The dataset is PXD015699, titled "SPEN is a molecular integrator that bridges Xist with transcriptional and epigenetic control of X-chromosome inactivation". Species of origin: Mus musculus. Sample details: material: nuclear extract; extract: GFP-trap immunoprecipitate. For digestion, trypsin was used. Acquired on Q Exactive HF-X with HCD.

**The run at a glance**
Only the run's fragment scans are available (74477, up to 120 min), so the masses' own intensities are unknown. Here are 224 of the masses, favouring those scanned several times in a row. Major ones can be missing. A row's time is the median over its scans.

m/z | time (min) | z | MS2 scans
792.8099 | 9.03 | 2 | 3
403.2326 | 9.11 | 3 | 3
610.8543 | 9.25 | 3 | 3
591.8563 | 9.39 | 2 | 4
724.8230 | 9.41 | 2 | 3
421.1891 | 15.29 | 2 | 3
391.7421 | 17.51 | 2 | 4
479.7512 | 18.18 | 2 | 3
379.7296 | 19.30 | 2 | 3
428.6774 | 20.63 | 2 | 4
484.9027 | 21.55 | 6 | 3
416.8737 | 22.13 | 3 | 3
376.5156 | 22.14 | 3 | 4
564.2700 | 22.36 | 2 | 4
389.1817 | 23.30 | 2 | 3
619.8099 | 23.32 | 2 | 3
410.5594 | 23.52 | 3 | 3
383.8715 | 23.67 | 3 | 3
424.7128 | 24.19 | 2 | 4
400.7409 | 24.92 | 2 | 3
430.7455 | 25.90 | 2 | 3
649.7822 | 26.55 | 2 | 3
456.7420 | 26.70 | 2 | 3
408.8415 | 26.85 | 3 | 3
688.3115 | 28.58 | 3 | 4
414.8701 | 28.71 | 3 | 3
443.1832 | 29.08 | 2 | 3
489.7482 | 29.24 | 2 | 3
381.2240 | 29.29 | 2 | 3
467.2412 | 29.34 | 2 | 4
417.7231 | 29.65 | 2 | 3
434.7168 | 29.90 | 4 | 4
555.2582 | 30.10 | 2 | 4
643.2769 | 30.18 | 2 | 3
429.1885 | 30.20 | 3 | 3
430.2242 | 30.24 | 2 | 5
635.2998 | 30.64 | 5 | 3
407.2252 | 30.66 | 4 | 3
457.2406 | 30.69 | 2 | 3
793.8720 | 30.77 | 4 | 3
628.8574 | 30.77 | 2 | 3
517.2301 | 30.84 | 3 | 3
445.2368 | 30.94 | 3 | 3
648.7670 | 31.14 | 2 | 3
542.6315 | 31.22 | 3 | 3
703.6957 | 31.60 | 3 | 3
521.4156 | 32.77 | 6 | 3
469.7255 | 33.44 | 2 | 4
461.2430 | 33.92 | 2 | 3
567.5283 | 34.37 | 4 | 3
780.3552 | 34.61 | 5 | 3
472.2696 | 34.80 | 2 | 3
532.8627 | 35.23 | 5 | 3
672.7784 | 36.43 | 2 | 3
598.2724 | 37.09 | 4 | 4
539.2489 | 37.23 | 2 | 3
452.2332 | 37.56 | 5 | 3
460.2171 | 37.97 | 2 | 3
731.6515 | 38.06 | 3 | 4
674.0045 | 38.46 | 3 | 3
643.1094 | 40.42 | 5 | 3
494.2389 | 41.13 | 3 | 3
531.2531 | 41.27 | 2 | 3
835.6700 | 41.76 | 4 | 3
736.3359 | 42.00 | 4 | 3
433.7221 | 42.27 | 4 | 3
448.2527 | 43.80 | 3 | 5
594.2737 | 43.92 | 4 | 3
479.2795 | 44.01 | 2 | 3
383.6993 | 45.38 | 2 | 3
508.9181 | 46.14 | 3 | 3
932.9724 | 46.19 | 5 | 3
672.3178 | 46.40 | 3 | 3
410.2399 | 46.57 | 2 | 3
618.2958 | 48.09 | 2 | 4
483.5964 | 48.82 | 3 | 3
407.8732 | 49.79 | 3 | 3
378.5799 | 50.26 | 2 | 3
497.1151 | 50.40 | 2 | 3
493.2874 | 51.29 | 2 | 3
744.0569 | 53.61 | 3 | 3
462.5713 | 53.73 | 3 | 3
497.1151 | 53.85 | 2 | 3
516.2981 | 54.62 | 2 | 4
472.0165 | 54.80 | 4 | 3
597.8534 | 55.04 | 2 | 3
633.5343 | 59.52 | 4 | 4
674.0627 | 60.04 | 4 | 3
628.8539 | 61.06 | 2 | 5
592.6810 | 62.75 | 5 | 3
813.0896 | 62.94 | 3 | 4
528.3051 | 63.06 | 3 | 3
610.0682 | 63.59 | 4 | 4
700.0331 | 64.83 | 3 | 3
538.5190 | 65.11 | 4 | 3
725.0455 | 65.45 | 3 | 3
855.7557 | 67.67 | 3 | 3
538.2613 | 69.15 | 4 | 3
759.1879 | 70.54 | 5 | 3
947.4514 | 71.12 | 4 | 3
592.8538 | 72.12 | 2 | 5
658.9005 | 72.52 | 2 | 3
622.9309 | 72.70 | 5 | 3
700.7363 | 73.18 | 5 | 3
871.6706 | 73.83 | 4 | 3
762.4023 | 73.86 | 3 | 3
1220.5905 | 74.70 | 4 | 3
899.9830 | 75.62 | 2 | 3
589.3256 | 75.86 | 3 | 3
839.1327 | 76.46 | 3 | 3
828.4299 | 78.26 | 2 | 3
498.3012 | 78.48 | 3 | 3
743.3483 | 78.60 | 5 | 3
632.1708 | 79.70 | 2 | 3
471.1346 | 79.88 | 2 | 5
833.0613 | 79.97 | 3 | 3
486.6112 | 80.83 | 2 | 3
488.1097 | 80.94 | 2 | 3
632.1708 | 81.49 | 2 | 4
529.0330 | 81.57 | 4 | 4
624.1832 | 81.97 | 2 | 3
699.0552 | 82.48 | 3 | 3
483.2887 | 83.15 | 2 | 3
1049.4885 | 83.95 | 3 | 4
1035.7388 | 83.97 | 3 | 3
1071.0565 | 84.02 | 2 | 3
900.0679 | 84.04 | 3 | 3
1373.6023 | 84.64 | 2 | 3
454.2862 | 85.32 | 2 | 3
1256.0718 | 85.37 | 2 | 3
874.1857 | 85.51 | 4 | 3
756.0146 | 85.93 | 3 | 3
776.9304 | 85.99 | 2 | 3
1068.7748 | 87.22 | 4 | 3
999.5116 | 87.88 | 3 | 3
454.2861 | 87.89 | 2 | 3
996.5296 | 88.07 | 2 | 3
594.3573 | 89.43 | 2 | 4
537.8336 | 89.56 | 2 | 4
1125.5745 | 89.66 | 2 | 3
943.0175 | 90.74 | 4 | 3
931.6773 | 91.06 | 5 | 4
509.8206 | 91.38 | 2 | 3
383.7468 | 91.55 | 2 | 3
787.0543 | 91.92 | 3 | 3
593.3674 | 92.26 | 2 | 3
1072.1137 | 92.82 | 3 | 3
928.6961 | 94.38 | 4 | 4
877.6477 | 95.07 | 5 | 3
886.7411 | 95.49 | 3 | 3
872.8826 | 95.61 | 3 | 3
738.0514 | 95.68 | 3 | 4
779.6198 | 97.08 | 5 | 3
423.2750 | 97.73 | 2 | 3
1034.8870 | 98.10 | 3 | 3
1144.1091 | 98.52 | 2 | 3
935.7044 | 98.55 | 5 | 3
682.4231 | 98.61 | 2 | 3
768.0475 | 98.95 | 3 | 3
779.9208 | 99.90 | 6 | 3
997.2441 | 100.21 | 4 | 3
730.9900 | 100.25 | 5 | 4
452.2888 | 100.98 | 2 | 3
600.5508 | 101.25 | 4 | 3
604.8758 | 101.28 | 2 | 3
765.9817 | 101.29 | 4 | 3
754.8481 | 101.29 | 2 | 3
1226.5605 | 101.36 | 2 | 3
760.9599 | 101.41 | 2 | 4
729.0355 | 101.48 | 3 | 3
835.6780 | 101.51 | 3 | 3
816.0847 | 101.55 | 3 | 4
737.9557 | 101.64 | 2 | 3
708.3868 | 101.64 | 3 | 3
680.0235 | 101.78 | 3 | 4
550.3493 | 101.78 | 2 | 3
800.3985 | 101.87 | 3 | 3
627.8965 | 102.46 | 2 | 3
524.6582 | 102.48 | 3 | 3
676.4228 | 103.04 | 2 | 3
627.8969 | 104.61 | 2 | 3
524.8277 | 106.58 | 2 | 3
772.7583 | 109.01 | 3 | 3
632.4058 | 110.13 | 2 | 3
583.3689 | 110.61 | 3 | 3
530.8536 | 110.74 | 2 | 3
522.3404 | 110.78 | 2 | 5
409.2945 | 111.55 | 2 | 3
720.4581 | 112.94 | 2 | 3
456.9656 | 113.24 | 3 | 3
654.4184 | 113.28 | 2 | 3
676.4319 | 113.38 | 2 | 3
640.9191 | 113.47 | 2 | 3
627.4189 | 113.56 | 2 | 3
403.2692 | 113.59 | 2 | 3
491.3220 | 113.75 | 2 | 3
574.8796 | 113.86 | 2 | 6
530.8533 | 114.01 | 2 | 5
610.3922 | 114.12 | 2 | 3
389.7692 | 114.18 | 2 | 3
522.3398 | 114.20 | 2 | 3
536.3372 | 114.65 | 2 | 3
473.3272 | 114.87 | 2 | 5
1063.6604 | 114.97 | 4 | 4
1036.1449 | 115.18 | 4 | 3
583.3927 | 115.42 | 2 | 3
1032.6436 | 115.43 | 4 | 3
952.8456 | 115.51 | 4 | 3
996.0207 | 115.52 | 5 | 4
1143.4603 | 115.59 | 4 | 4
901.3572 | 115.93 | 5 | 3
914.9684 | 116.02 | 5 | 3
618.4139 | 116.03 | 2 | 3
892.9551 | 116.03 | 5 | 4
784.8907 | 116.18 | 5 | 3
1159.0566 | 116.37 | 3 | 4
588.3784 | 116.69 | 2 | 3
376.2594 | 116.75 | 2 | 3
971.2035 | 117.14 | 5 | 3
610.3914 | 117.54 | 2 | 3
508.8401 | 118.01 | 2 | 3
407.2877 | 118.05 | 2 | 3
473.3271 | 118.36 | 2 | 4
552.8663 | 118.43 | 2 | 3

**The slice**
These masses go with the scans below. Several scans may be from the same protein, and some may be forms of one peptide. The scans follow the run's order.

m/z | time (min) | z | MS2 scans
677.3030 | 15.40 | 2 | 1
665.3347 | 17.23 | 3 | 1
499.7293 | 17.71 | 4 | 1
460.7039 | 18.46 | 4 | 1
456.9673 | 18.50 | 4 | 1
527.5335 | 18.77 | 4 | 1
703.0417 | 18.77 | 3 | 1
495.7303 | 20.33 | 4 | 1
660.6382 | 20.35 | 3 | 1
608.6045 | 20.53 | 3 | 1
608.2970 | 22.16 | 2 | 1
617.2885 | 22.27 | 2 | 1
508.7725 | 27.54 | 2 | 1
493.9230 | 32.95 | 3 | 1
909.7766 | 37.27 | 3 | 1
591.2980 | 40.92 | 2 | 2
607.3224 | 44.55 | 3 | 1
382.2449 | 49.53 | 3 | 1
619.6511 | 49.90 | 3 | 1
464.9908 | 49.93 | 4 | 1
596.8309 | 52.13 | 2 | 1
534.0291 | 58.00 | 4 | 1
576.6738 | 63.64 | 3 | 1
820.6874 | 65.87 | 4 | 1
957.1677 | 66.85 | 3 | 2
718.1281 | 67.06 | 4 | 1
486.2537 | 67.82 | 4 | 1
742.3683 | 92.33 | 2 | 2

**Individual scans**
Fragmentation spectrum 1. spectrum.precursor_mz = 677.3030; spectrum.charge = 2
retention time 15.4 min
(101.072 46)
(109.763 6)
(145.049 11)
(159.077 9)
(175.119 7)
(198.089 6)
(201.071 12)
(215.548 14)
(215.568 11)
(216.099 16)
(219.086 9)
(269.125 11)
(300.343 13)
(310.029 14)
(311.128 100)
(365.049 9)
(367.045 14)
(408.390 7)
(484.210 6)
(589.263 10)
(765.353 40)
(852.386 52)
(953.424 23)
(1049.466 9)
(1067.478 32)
Likeliest peptide: ASQNTSSSNNSTR
Certainty: confident
Source protein: Zinc finger RNA-binding protein (Zfr, O88532)
Peak annotations: y1 +R (175.119), y7 (765.353), y8 +S (852.386), y10 +NT (1067.478), b2 +AS (159.077), b6 (589.263), y10-H2O (1049.466), b3-H2O (269.125), internal SQ-H2O (198.089), internal SQ (216.099), imm(Q) (101.072)

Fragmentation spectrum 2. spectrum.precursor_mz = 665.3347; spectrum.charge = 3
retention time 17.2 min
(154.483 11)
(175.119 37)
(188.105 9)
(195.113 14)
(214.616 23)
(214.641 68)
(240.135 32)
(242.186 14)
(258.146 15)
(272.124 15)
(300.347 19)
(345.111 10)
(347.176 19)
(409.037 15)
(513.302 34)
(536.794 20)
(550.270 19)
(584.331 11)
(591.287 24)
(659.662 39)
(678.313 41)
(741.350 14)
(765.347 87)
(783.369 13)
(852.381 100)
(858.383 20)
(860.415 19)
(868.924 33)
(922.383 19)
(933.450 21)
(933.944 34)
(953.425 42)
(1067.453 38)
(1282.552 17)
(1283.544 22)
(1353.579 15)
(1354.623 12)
Relative to scan 1, this peptide measures about 640.39 Da heavier. Recurring here: scan 1's y1, y7 and y8.
Likeliest peptide: KEAALKASQNTSSSNNSTR
Certainty: confident
Source protein: Zinc finger RNA-binding protein (Zfr, O88532)
Peak annotations: y1 +R (175.119), y5 (591.287), y6 +S (678.313), y7 +S (765.347), y8 +S (852.381), y9 +T (953.425), y10 +N (1067.453), y12 +SQ (1282.552), y13 +A (1353.579), y14^2+ +K (741.350), y17^2+ +AAL (868.924), y18^2+ +E (933.450), b2 +KE (258.146), b5 +AAL (513.302), y17-NH3^2+ (860.415), b2-H2O (240.135), p-NH3^3+ (659.662), internal LK (242.186), internal EAA (272.124), y18^2+ iso1 (933.944)

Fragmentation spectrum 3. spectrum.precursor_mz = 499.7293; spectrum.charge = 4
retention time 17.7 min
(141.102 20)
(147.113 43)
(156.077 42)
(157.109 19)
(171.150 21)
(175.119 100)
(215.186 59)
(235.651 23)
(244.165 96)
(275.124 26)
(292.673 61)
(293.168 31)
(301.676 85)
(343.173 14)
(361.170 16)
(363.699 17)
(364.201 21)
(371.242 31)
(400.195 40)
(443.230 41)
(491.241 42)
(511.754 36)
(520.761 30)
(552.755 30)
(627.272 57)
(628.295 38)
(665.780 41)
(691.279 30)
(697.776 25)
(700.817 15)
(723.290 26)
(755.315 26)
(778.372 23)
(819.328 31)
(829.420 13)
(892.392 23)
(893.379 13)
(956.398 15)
Likeliest peptide: RM[Oxidation]EEEQHHWDDRRR
Certainty: probable
Source protein: Zinc finger RNA-binding protein (Zfr, O88532)
Peak annotations: y1 +R (175.119), y3^2+ +RR (244.165), y4^2+ +D (301.676), y7^2+ +HWD (520.761), b5 (691.279), b6 +Q (819.328), b7 +H (956.398), b10^2+ +HWD (697.776), y1-H2O (157.109), y3-NH3^2+ (235.651), y4-H2O^2+ (292.673), y4-NH3^2+ (293.168), y6-H2O^2+ (443.230), y7-H2O^2+ (511.754), b5-CH4SO (627.272), b7-CH4SO (892.392), internal HH (275.124)

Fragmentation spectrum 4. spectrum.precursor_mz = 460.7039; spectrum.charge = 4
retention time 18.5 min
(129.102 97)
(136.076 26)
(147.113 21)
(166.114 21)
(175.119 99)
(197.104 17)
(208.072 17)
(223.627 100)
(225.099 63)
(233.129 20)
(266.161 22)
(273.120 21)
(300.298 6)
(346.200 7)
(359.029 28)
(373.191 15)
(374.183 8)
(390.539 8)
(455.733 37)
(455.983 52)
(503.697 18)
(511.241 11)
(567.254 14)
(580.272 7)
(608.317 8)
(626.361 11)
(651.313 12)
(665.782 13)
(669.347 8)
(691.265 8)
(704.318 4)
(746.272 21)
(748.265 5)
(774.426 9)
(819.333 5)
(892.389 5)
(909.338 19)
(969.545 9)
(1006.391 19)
Relative to scan 3, this peptide measures about 156.10 Da lighter. Shared peaks include that scan's b5, b6 and y1. Shifted by that mass, divided by the ion's charge: scan 3's y3^2+ to 166.114 (y2^2+ here), y4^2+ to 223.627 (y3^2+ here).
Likeliest peptide: RM[Oxidation]EEEQHHWDDRR
Certainty: confident
Source protein: Zinc finger RNA-binding protein (Zfr, O88532)
Peak annotations: y1 +R (175.119), y2^2+ +R (166.114), y3^2+ +D (223.627), y5^2+ +WD (374.183), y7^2+ +HH (511.241), y10^2+ +EEQ (704.318), b5 (691.265), b6 +Q (819.333), b7-CH4SO (892.389)

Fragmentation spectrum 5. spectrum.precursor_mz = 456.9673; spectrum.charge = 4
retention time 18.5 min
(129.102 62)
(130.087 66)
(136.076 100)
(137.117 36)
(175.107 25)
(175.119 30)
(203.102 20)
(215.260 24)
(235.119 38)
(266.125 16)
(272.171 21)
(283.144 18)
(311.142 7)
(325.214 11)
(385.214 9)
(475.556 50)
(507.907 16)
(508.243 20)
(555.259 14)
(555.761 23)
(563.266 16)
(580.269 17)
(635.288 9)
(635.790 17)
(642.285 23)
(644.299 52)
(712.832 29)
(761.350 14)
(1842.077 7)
Likeliest peptide: TTTPHQETENERPER
Certainty: probable
Source protein: Midasin (Mdn1, A2ANY6)
Peak annotations: y1 +R (175.119), y9^2+ (580.269), y10^2+ +Q (644.299), b2 +TT (203.102), b12^2+ (712.832), b12^3+ (475.556), b13^2+ +P (761.350), b13^3+ (507.907), y10-H2O^2+ (635.288), y10-NH3^2+ (635.790), a2 (175.107), b13^3+ iso1 (508.243)

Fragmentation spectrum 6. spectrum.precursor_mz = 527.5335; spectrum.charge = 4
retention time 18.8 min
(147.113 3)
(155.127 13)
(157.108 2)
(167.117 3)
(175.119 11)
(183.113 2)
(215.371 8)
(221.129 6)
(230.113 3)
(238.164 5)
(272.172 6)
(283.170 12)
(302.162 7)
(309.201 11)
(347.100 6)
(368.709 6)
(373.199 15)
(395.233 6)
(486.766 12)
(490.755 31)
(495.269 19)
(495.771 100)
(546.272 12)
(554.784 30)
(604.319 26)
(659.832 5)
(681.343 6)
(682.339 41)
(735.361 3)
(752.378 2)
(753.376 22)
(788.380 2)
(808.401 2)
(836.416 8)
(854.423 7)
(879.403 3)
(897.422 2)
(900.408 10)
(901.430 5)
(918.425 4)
Likeliest peptide: IRDKGTTQVQGGTAEHRPR
Certainty: probable
Source protein: Protein TANC1 (Tanc1, Q0VGY8)
Peak annotations: y1 +R (175.119), y2 +P (272.172), y4^2+ +HR (283.170), y9^2+ (490.755), y10^2+ +Q (554.784), y11^2+ +V (604.319), y1-H2O (157.108), y10-NH3^2+ (546.272), y12-NH3^2+ (659.832), internal GTA (230.113)

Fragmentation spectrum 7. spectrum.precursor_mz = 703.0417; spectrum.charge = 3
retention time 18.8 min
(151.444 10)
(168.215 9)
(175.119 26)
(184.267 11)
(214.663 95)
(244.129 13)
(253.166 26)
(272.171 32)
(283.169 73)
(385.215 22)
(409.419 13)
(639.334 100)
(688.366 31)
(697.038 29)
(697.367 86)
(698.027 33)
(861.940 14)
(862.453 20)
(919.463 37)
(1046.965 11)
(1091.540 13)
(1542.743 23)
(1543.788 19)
Same neutral mass as scan 6, in a different charge state and at about the same time. Shared peaks include that scan's y1, y2 and y4^2+.
Likeliest peptide: IRDKGTTQVQGGTAEHRPR
Certainty: probable
Source protein: Protein TANC1 (Tanc1, Q0VGY8)
Peak annotations: y1 +R (175.119), y2 +P (272.171), y4^2+ +HR (283.169), y16^2+ (861.940), y17^2+ +D (919.463), b3 +IRD (385.215), y10-NH3 (1091.540), b2-NH3 (253.166), p-H2O^3+ (697.038), p-NH3^3+ (697.367), internal DK (244.129)

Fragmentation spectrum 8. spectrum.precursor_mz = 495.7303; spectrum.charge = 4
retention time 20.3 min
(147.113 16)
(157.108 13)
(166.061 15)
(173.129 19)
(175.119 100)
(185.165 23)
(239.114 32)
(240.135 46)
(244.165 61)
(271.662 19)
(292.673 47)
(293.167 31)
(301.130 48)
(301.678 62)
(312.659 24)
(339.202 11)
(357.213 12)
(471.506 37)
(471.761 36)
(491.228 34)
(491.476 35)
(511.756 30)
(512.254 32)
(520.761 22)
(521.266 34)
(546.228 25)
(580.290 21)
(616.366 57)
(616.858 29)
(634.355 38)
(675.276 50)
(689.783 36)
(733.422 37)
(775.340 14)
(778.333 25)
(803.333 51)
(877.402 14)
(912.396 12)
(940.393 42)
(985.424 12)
Compared with scan 3, the neutral mass is about 16.00 Da lighter. Shared peaks include scan 3's y1, y3^2+, y4^2+ and y7^2+. Shifted by that mass, divided by the ion's charge: scan 3's b5 to 675.276, b6 to 803.333, b7 to 940.393, b10^2+ to 689.783.
Likeliest peptide: RMEEEQHHWDDRRR
Certainty: confident
Source protein: Zinc finger RNA-binding protein (Zfr, O88532)
Peak annotations: y1 +R (175.119), y3^2+ +RR (244.165), y4^2+ +D (301.678), y7^2+ +HWD (520.761), y13^2+ (912.396), b4 (546.228), b5 +E (675.276), b6 +Q (803.333), b7 +H (940.393), b10^2+ +HWD (689.783), y1-H2O (157.108), y4-H2O^2+ (292.673), y4-NH3^2+ (293.167), y7-H2O^2+ (511.756), y7-NH3^2+ (512.254), y8-H2O^2+ (580.290), a6 (775.340), p-H2O^4+ (491.228), p-NH3^4+ (491.476)

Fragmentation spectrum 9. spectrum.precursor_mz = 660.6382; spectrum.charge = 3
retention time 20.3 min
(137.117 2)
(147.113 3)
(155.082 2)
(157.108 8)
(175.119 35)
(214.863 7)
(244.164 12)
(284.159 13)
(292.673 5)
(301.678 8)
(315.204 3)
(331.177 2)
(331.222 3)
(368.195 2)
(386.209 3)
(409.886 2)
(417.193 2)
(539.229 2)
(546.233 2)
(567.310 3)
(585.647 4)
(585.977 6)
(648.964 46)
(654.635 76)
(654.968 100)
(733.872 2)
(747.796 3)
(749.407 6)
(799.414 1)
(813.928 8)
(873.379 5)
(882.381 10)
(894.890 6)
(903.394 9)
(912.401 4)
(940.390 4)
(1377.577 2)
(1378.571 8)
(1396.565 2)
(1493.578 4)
Same neutral mass as scan 8, at another charge and at about the same time. Shared peaks include that scan's b4, b7, y1, y3^2+, y4^2+ and y13^2+.
Likeliest peptide: RMEEEQHHWDDRRR
Certainty: confident
Source protein: Zinc finger RNA-binding protein (Zfr, O88532)
Peak annotations: y1 +R (175.119), y2 +R (331.222), y3^2+ +R (244.164), y4^2+ +D (301.678), y13^2+ (912.401), b3 +RME (417.193), b4 +E (546.233), b7 +EQH (940.390), b8^2+ +H (539.229), b10 +WD (1378.571), b11 +D (1493.578), b13^2+ +RR (903.394), y1-H2O (157.108), y4-H2O^2+ (292.673), b13-NH3^2+ (894.890), p-H2O^3+ (654.635), p-NH3^3+ (654.968)

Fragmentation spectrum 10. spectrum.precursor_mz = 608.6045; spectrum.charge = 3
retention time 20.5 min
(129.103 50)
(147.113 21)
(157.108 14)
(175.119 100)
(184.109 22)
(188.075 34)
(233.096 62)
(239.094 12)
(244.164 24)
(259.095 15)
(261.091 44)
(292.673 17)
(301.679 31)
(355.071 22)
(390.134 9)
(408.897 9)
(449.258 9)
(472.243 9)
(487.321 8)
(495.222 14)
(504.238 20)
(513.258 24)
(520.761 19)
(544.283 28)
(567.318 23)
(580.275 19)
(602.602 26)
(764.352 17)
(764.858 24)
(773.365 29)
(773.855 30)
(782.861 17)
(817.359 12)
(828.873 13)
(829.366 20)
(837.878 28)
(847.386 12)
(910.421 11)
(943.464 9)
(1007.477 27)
Compared with scan 8, this peptide measures about 156.10 Da lighter. Shared peaks include scan 8's y1, y3^2+, y4^2+ and y7^2+. Shifted by that mass: scan 8's b4 to 390.134 (b3 here).
Likeliest peptide: MEEEQHHWDDRRR
Certainty: confident
Source protein: Zinc finger RNA-binding protein (Zfr, O88532)
Peak annotations: y1 +R (175.119), y3 +RR (487.321), y3^2+ (244.164), y4^2+ +D (301.679), y7^2+ +HWD (520.761), b2 +ME (261.091), b3 +E (390.134), y1-H2O (157.108), y4-H2O^2+ (292.673), y11-H2O^2+ (773.365), y11-NH3^2+ (773.855), y12-H2O^2+ (837.878), a2 (233.096), p-H2O^3+ (602.602), internal EE (259.095)

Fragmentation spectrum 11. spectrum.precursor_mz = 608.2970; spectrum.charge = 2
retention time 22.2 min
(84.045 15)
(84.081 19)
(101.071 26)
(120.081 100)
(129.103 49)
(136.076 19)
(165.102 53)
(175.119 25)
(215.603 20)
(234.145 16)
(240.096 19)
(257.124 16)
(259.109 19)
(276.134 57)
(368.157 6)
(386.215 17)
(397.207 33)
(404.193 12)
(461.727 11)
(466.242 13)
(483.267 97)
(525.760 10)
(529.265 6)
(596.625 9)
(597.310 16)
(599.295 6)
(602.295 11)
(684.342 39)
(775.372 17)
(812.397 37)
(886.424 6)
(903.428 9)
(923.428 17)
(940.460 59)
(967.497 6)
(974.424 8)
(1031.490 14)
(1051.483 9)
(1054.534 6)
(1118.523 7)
Likeliest peptide: FQQQSNPPNR
Certainty: confident
Source protein: Protein TANC1 (Tanc1, Q0VGY8)
Peak annotations: y1 +R (175.119), y3 +PN (386.215), y4 +P (483.267), y5 +N (597.310), y6 +S (684.342), y7 +Q (812.397), y8 +Q (940.460), b2 +FQ (276.134), b3 +Q (404.193), y4-NH3 (466.242), y8-NH3 (923.428), y8-H2O^2+ (461.727), y9-NH3 (1051.483), y9-H2O^2+ (525.760), b2-NH3 (259.109), p-H2O^2+ (599.295), internal QQ (257.124), imm(Q-NH3) (84.045), imm(Q) (101.071), imm(F) (120.081)

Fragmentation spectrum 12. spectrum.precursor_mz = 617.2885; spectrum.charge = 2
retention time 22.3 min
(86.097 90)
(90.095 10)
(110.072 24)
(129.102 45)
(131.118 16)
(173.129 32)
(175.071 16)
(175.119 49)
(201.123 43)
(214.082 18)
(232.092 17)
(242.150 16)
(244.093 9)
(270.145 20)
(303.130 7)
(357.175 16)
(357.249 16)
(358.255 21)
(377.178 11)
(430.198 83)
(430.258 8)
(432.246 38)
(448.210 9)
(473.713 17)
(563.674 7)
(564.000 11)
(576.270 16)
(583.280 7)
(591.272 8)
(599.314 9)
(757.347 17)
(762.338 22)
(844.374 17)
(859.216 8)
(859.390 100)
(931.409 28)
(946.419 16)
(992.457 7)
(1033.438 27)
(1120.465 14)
Likeliest peptide: LSSSPGEQASDR
Certainty: confident
Source protein: Midasin (Mdn1, A2ANY6)
Peak annotations: y1 +R (175.119), y3 +SD (377.178), y4 +A (448.210), y5 +Q (576.270), y7 +GE (762.338), y8 +P (859.390), y8^2+ (430.198), y9 +S (946.419), y9^2+ (473.713), y10 +S (1033.438), y11 +S (1120.465), b2 +LS (201.123), b3-H2O (270.145), b4-H2O (357.175), a2 (173.129), internal SS (175.071), imm(L/I) (86.097)

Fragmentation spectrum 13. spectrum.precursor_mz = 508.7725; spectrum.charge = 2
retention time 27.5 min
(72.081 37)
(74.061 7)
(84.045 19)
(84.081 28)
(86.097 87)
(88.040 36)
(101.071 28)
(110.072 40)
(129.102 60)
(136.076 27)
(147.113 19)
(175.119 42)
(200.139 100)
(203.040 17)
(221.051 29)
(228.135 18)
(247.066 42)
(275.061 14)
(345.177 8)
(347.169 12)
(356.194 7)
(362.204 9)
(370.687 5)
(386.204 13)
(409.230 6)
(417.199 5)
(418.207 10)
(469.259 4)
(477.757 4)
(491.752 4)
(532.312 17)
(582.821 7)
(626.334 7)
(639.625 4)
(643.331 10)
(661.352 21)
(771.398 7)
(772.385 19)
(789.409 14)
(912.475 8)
Likeliest peptide: NLQEGLQSK
Certainty: confident
Source protein: Protein TANC1 (Tanc1, Q0VGY8)
Peak annotations: y1 +K (147.113), y3 +QS (362.204), y5 +GL (532.312), y6 +E (661.352), y7 +Q (789.409), b2 +NL (228.135), b3 +Q (356.194), y1-H2O (129.102), y3-NH3 (345.177), y7-H2O (771.398), y7-NH3 (772.385), y7-H2O^2+ (386.204), a2 (200.139), imm(E-H2O) (84.045), imm(K-NH3) (84.081), imm(L/I) (86.097), imm(Q) (101.071)

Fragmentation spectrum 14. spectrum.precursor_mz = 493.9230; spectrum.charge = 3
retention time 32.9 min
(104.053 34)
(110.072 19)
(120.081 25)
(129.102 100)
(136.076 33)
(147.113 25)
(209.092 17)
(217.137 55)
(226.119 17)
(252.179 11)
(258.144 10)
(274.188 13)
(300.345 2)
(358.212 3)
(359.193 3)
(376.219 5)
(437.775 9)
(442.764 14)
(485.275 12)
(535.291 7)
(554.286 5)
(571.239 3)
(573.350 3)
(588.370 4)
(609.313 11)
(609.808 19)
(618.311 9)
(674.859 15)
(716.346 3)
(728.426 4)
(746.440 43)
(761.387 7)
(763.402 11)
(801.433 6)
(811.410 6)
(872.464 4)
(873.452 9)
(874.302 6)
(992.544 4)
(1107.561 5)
Likeliest peptide: MLQDTKDIMKEK
Certainty: confident
Source protein: Actin-binding protein WASF2 (Wasf2, Q8BH43)
Peak annotations: y1 +K (147.113), y4 +MKE (535.291), y6 +DI (763.402), y8 +TK (992.544), y9 +D (1107.561), y9^2+ (554.286), y11^2+ +LQ (674.859), y1-H2O (129.102), y2-H2O (258.144), y10-H2O^2+ (609.313), y10-NH3^2+ (609.808), a2 (217.137), imm(M) (104.053)

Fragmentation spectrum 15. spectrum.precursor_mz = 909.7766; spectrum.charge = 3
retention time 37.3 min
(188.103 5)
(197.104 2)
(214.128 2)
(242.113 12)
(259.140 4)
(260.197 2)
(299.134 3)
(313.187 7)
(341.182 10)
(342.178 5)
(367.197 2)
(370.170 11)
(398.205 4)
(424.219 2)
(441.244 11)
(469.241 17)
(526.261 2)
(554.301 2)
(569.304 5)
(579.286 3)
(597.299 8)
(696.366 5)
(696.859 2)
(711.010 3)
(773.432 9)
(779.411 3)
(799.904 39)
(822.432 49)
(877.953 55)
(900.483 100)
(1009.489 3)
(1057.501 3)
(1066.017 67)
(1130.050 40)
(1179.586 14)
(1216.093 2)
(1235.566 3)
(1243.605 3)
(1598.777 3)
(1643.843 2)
Likeliest peptide: GT[Dehydrated]TQVQGGTAEHRPRNTPFMGIM[Oxidation]DK
Certainty: unlikely
Close rivals: GTT[Dehydrated]QVQGGTAEHRPRNTPFMGIM[Oxidation]DK (unlikely); GT[Dehydrated]TQVQGGTAEHRPRNTPFM[Oxidation]GIMDK (unlikely)
The fragments leave the site open.
Source protein: Protein TANC1 (Tanc1, Q0VGY8), if the peptide is right
Peak annotations, assuming the first: y5 (579.286), y19^2+ (1066.017), y20^2+ +Q (1130.050), y21^2+ +V (1179.586), y22^2+ +Q (1243.605), b3 +GT[Dehydrated]T (242.113), b4 +Q (370.170), b5 +V (469.241), b6 +Q (597.299), b19^2+ (1009.489), y19-NH3^2+ (1057.501), a4 (342.178), a5 (441.244), a6 (569.304)

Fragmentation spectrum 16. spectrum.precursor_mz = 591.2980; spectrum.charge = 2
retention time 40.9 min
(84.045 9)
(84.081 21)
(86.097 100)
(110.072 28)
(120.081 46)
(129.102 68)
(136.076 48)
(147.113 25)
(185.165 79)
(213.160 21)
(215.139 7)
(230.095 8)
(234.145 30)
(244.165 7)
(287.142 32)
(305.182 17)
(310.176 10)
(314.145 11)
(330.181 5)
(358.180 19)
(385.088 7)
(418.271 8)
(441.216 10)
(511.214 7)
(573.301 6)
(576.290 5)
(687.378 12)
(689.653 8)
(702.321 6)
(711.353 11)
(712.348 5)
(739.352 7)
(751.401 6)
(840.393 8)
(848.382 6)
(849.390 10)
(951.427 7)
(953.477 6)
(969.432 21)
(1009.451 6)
Likeliest peptide: LVEEGNVMYK
Certainty: confident
Source protein: Protein TANC1 (Tanc1, Q0VGY8)
Peak annotations: y1 +K (147.113), y2 +Y (310.176), y3 +M (441.216), y6 +GNV (711.353), y7 +E (840.393), y8 +E (969.432), b2 +LV (213.160), y1-H2O (129.102), y8-H2O (951.427), a2 (185.165), imm(E-H2O) (84.045), imm(K-NH3) (84.081), imm(L/I) (86.097), imm(Y) (136.076)

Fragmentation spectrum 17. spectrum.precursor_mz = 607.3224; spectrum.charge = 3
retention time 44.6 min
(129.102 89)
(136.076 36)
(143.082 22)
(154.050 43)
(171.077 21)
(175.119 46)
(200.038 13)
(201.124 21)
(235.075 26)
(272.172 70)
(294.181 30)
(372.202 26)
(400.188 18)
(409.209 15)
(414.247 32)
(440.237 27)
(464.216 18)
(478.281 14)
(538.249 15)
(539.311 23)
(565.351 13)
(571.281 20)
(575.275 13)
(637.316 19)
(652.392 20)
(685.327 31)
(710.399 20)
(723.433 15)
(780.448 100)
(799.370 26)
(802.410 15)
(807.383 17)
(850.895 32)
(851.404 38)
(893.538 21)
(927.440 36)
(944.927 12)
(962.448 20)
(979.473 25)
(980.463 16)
Likeliest peptide: RALDDGGNQLGALVHQR
Certainty: confident
Source protein: a variant or close relative of Far upstream element (FUSE) binding protein 3 (Fubp3, Q3TIX6)
Peak annotations: y1 +R (175.119), y3 +HQ (440.237), y4 +V (539.311), y5 +L (652.392), y6 +A (723.433), y7 +G (780.448), y8 +L (893.538), b5 (571.281), b7 +GG (685.327), b8 +N (799.370), b8^2+ (400.188), b9 +Q (927.440), b9^2+ (464.216), internal LVHQ (478.281)
Likely co-fragmented peptide: SM[Oxidation]QDVVEDFK [z=2] - b2 (235.075), y2 (294.181), y3 (409.209), y4 (538.249), y5 (637.316), y8 (979.473)

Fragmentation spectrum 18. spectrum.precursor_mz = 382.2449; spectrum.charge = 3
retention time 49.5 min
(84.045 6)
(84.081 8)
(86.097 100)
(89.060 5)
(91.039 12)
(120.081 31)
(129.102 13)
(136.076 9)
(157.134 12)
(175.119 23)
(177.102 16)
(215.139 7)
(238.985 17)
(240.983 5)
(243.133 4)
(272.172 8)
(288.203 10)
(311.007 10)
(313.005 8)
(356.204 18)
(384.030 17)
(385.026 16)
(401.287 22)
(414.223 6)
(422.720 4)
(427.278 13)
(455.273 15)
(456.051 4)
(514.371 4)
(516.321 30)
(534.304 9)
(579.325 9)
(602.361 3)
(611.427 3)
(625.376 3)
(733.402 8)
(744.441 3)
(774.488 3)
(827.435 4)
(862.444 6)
Likeliest peptide: ITRYPLLIR
Certainty: confident
Source protein: Intersectin-2 (Itsn2, Q9Z0R6)
Peak annotations: y1 +R (175.119), y2 +I (288.203), y3 +L (401.287), y4 +L (514.371), y5 +P (611.427), y6 +Y (774.488), y8^2+ +TR (516.321), b2 +IT (215.139), b4 +RY (534.304), b6 +PL (744.441), imm(L/I) (86.097), imm(Y) (136.076)
Likely co-fragmented peptide: RAAGVVLEMIREGK [z=4] - b4 (356.204), b5 (455.273), y5 (602.361), y6 (733.402), y7 (862.444)

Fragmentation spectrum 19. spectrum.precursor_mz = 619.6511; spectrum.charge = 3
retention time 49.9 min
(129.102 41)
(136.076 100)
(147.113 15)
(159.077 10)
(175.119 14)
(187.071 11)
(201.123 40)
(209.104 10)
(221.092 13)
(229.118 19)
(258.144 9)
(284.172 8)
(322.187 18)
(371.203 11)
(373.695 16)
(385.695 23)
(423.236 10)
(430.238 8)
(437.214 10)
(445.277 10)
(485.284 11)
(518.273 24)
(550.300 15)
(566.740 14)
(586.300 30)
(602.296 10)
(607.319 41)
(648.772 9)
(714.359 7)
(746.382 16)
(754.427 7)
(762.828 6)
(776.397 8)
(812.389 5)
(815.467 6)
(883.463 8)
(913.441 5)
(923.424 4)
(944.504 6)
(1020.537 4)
Likeliest peptide: HATIYPTEEELQAVQK
Certainty: probable
Source protein: Zinc finger RNA-binding protein (Zfr, O88532)
Peak annotations: y1 +K (147.113), y4 +AVQ (445.277), y7 +ELQ (815.467), y8 +E (944.504), b2 +HA (209.104), b4 +TI (423.236), b5 +Y (586.300), b8 +PTE (913.441), y1-H2O (129.102), y2-NH3 (258.144), imm(Y) (136.076)

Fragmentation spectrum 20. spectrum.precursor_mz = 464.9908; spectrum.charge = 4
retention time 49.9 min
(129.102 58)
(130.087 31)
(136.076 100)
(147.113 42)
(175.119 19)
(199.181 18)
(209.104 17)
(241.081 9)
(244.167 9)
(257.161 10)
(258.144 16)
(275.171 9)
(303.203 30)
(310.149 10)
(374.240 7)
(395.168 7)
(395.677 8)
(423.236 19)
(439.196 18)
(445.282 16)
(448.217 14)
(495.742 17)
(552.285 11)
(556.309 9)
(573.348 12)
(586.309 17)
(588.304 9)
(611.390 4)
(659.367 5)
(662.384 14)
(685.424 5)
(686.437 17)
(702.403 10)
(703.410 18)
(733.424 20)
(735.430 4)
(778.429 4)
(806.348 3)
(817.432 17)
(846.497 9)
Same neutral mass as scan 19, at another charge and at about the same time. Shared peaks include scan 19's b2, b4, b5, y1 and y4.
Likeliest peptide: HATIYPTEEELQAVQK
Certainty: confident
Source protein: Zinc finger RNA-binding protein (Zfr, O88532)
Peak annotations: y1 +K (147.113), y2 +Q (275.171), y3 +V (374.240), y4 +A (445.282), b2 +HA (209.104), b3 +T (310.149), b4 +I (423.236), b5 +Y (586.309), y1-H2O (129.102), y1-NH3 (130.087), y2-H2O (257.161), y2-NH3 (258.144), y5-NH3 (556.309), b8-H2O^2+ (448.217), imm(Y) (136.076)

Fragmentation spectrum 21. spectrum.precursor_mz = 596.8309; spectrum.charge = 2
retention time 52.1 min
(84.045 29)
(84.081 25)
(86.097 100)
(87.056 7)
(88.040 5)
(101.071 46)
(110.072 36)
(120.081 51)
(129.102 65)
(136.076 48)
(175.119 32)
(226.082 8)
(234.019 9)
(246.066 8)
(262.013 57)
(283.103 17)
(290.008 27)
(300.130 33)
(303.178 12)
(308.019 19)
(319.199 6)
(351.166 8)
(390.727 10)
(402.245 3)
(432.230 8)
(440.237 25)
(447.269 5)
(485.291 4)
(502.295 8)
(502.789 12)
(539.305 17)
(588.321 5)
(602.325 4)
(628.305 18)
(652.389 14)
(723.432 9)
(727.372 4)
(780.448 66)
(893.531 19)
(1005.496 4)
Against scan 17, the neutral mass is about 627.30 Da lighter. The peaks in common include scan 17's y1, y3, y4, y5, y6, y7 and y8.
Likeliest peptide: GNQLGALVHQR
Certainty: confident
Source protein: Far upstream element (FUSE) binding protein 3 (Fubp3, Q3TIX6)
Peak annotations: y1 +R (175.119), y2 +Q (303.178), y3 +H (440.237), y4 +V (539.305), y5 +L (652.389), y6 +A (723.432), y7 +G (780.448), y7^2+ (390.727), y8 +L (893.531), y8^2+ (447.269), b3 +GNQ (300.130), y9-NH3^2+ (502.789), b3-NH3 (283.103), p-NH3^2+ (588.321), imm(Q-NH3) (84.045), imm(L/I) (86.097), imm(N) (87.056), imm(Q) (101.071), imm(H) (110.072)

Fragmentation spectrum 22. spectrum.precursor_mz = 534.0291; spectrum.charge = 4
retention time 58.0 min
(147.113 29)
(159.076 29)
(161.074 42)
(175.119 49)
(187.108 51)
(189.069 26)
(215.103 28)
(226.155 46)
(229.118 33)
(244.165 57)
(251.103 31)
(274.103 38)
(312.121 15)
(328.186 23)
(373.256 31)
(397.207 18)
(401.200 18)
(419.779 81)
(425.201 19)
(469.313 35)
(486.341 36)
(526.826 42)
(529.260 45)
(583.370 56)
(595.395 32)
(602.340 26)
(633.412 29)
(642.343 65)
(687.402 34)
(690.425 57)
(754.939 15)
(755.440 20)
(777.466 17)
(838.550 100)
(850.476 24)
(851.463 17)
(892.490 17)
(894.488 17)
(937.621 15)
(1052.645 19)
Likeliest peptide: GMSADYEDVLDVPKLQKPK
Certainty: confident
Source protein: Zinc finger CCHC domain-containing protein 9 (Zcchc9, Q8R1J3)
Peak annotations: y1 +K (147.113), y2 +P (244.165), y7 (838.550), y7^2+ (419.779), y8 +V (937.621), y8^2+ (469.313), y9 +D (1052.645), y9^2+ (526.826), y10^2+ +L (583.370), y13^2+ +EDV (754.939), b2 +GM (189.069), y2-H2O (226.155), a2 (161.074), internal SA (159.076), internal DV-CO (187.108), internal DV (215.103), internal LD (229.118), internal SAD (274.103), internal DVL (328.186), internal PKLQK (595.395), y13^2+ iso1 (755.440)

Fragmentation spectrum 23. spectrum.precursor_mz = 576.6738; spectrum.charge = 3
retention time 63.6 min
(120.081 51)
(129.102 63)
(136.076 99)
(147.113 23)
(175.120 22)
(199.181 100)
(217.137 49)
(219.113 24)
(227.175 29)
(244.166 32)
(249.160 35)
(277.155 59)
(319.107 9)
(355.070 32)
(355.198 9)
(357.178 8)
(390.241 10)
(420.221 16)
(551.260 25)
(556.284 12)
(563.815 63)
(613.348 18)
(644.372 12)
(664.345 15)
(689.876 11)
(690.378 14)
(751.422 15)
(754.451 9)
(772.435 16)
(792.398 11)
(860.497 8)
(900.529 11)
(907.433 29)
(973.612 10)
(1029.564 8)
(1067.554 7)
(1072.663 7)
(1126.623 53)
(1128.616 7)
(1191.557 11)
Likeliest peptide: LIYLVPEKQLLNER
Certainty: confident
Source protein: Intersectin-2 (Itsn2, Q9Z0R6)
Peak annotations: y1 +R (175.120), y5 (644.372), y6 +Q (772.435), y7 +K (900.529), y8 +E (1029.564), y9 +P (1126.623), y9^2+ (563.815), y10^2+ +V (613.348), y12^2+ +YL (751.422), b2 +LI (227.175), b3 +Y (390.241), a2 (199.181), internal IY-CO (249.160), internal IY (277.155), internal PEK (355.198), internal LNE (357.178), imm(Y) (136.076)

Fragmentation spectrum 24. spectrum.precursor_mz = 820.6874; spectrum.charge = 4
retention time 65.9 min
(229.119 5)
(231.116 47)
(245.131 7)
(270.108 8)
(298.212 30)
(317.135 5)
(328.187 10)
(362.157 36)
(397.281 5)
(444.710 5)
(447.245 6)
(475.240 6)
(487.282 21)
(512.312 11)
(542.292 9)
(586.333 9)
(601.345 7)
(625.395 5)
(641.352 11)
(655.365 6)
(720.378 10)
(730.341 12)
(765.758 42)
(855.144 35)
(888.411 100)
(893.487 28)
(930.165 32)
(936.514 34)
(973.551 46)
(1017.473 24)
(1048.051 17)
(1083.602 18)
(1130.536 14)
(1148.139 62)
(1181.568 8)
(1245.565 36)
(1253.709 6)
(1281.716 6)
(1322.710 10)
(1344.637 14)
Likeliest peptide: MVMIQDGPLPTGADKPLRITGDPFKVQQAR
Certainty: possible
Source protein: Far upstream element (FUSE) binding protein 3 (Fubp3, Q3TIX6), if the peptide is right
Peak annotations: y5 (601.345), y8 +PFK (973.551), y8^2+ (487.282), y21^2+ (1148.139), y21^3+ (765.758), y24^2+ +GPL (1281.716), b2 +MV (231.116), b3 +M (362.157), b4 +I (475.240), a4 (447.245), internal DGP (270.108)

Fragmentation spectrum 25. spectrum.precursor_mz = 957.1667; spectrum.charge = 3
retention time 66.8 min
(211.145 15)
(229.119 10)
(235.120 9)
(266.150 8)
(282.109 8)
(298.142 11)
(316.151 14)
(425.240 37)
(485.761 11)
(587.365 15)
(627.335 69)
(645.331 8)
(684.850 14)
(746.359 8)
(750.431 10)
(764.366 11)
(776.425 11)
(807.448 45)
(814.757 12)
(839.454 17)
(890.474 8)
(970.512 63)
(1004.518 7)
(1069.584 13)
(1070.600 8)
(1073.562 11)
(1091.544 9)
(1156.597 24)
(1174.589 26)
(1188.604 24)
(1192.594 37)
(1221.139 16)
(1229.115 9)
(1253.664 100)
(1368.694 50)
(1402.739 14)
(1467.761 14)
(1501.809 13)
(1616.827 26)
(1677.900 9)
Likeliest peptide: IDSIPHLNNSTPLVDPSVYGYGVQKR
Certainty: confident
Source protein: Far upstream element (FUSE) binding protein 3 (Fubp3, Q3TIX6)
Peak annotations: y5 (587.365), y6 +Y (750.431), y7 +G (807.448), y8 +Y (970.512), y8^2+ (485.761), y9 +V (1069.584), y10 +S (1156.597), y11 +P (1253.664), y11^2+ (627.335), y12 +D (1368.694), y12^2+ (684.850), y13 +V (1467.761), y15 +PL (1677.900), y15^2+ (839.454), y22^2+ (1221.139), b2 +ID (229.119), b3 +S (316.151), b7 (776.425), b8 +N (890.474), b9 +N (1004.518), b10 +S (1091.544), b11 +T (1192.594), b12^2+ +P (645.331), b13 +L (1402.739), b14 +V (1501.809), b15 +D (1616.827), b3-H2O (298.142), b11-H2O (1174.589), internal IP (211.145), internal PH (235.120), internal PLVD (425.240)

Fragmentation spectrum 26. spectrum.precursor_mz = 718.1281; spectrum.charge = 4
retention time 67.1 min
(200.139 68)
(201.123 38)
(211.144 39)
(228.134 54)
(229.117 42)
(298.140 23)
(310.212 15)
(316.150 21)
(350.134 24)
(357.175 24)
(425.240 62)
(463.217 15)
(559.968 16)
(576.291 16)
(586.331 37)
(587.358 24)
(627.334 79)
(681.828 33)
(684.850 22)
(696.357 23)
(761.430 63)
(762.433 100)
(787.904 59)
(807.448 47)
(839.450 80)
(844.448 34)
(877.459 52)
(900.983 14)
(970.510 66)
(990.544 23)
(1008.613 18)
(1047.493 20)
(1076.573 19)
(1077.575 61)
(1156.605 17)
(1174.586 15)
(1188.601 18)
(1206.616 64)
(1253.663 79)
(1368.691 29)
The same neutral mass as scan 25, in a different charge state and at about the same time. Shared peaks include scan 25's y7, y8, y10, y11, y11^2+, y12, y12^2+ and y15^2+.
Likeliest peptide: IDSIPHLNNSTPLVDPSVYGYGVQKR
Certainty: probable
Source protein: Far upstream element (FUSE) binding protein 3 (Fubp3, Q3TIX6)
Peak annotations: y5 (587.358), y7 +GY (807.448), y8 +Y (970.510), y10 +SV (1156.605), y11 +P (1253.663), y11^2+ (627.334), y12 +D (1368.691), y12^2+ (684.850), y15^2+ +PLV (839.450), y15^3+ (559.968), b2 +ID (229.117), b3 +S (316.150), b3-H2O (298.140), b11-H2O (1174.586), a2 (201.123), internal PLV (310.212), internal PLVD (425.240), internal PHLNN (576.291)

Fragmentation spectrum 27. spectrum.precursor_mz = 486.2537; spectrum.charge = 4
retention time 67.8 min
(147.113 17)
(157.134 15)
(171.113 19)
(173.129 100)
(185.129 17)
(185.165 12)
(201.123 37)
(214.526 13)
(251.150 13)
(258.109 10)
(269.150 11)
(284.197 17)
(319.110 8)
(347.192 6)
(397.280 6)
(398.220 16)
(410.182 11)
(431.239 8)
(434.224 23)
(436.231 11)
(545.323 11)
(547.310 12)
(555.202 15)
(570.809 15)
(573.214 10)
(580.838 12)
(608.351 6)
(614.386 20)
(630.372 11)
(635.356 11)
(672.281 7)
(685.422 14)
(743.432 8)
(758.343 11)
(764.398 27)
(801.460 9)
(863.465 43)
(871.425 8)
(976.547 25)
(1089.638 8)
Likeliest peptide: QEEADVIQEVLEKHFK
Certainty: probable
Source protein: Midasin (Mdn1, A2ANY6)
Peak annotations: y1 +K (147.113), y3 +HF (431.239), y6 +LEK (801.460), b2 +QE (258.109), b5 +EAD (573.214), b6 +V (672.281), y9-NH3^2+ (570.809), b5-H2O (555.202)

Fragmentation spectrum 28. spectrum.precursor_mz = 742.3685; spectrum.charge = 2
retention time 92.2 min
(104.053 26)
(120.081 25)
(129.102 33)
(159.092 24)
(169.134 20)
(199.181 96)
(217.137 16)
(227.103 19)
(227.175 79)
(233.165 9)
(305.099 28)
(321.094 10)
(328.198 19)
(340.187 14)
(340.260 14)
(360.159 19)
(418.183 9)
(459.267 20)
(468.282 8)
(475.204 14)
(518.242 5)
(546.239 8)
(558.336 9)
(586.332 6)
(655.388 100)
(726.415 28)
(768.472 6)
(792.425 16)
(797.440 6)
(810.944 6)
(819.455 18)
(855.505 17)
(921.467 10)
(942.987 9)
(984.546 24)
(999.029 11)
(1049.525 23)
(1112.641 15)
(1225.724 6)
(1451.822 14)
Likeliest peptide: no peptide assigned

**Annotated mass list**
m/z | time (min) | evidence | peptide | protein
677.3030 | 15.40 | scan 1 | ASQNTSSSNNSTR | Zfr
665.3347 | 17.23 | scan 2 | KEAALKASQNTSSSNNSTR | Zfr
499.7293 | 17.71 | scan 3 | RM[Oxidation]EEEQHHWDDRRR | Zfr
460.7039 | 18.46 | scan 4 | RM[Oxidation]EEEQHHWDDRR | Zfr
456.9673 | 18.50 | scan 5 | TTTPHQETENERPER | Mdn1
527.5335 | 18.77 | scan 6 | IRDKGTTQVQGGTAEHRPR | Tanc1
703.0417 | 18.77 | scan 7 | IRDKGTTQVQGGTAEHRPR | Tanc1
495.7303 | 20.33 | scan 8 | RMEEEQHHWDDRRR | Zfr
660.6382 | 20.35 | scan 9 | RMEEEQHHWDDRRR | Zfr
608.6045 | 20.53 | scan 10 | MEEEQHHWDDRRR | Zfr
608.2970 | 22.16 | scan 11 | FQQQSNPPNR | Tanc1
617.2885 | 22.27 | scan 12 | LSSSPGEQASDR | Mdn1
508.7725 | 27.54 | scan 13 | NLQEGLQSK | Tanc1
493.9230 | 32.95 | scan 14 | MLQDTKDIMKEK | Wasf2
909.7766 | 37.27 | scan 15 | GT[Dehydrated]TQVQGGTAEHRPRNTPFMGIM[Oxidation]DK (only a guess) | Tanc1, if the peptide is right
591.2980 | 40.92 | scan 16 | LVEEGNVMYK | Tanc1
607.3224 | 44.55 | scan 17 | RALDDGGNQLGALVHQR | a variant or close relative of Fubp3
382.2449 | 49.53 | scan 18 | ITRYPLLIR | Itsn2
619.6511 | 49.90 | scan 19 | HATIYPTEEELQAVQK | Zfr
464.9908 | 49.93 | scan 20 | HATIYPTEEELQAVQK | Zfr
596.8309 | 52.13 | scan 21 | GNQLGALVHQR | Fubp3
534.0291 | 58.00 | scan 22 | GMSADYEDVLDVPKLQKPK | Zcchc9
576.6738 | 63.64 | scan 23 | LIYLVPEKQLLNER | Itsn2
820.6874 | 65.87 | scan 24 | MVMIQDGPLPTGADKPLRITGDPFKVQQAR (uncertain) | Fubp3, if the peptide is right
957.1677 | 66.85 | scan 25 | IDSIPHLNNSTPLVDPSVYGYGVQKR | Fubp3
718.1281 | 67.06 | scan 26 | IDSIPHLNNSTPLVDPSVYGYGVQKR | Fubp3
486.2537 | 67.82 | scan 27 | QEEADVIQEVLEKHFK | Mdn1
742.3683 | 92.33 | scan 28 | unlabelled | -

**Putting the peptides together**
- Scans 1, 2, 3, 4, 8, 9, 10, 19 and 20: 6 peptides of Zinc finger RNA-binding protein (Zfr, O88532). These scans cover residues 358-376, 670-683 and 731-746 of its 1074 residues.
- Scans 5, 12 and 27: 3 peptides of Midasin (Mdn1, A2ANY6). These scans cover residues 278-289, 1309-1324 and 5235-5249 of its 5589 residues.
- Scans 6, 7, 11, 13 and 16: 4 peptides of Protein TANC1 (Tanc1, Q0VGY8). These scans cover residues 1289-1298, 1487-1495, 1698-1716 and 1730-1739 of its 1856 residues. Scan 15 may belong here too.
- Scans 17, 21, 25 and 26: 3 peptides of Far upstream element (FUSE) binding protein 3 (Fubp3, Q3TIX6) or of its close relatives. Scan 24 may belong here too.
- Scans 18 and 23: 2 peptides of Intersectin-2 (Itsn2, Q9Z0R6). These scans cover residues 552-565 and 1316-1324 of its 1659 residues.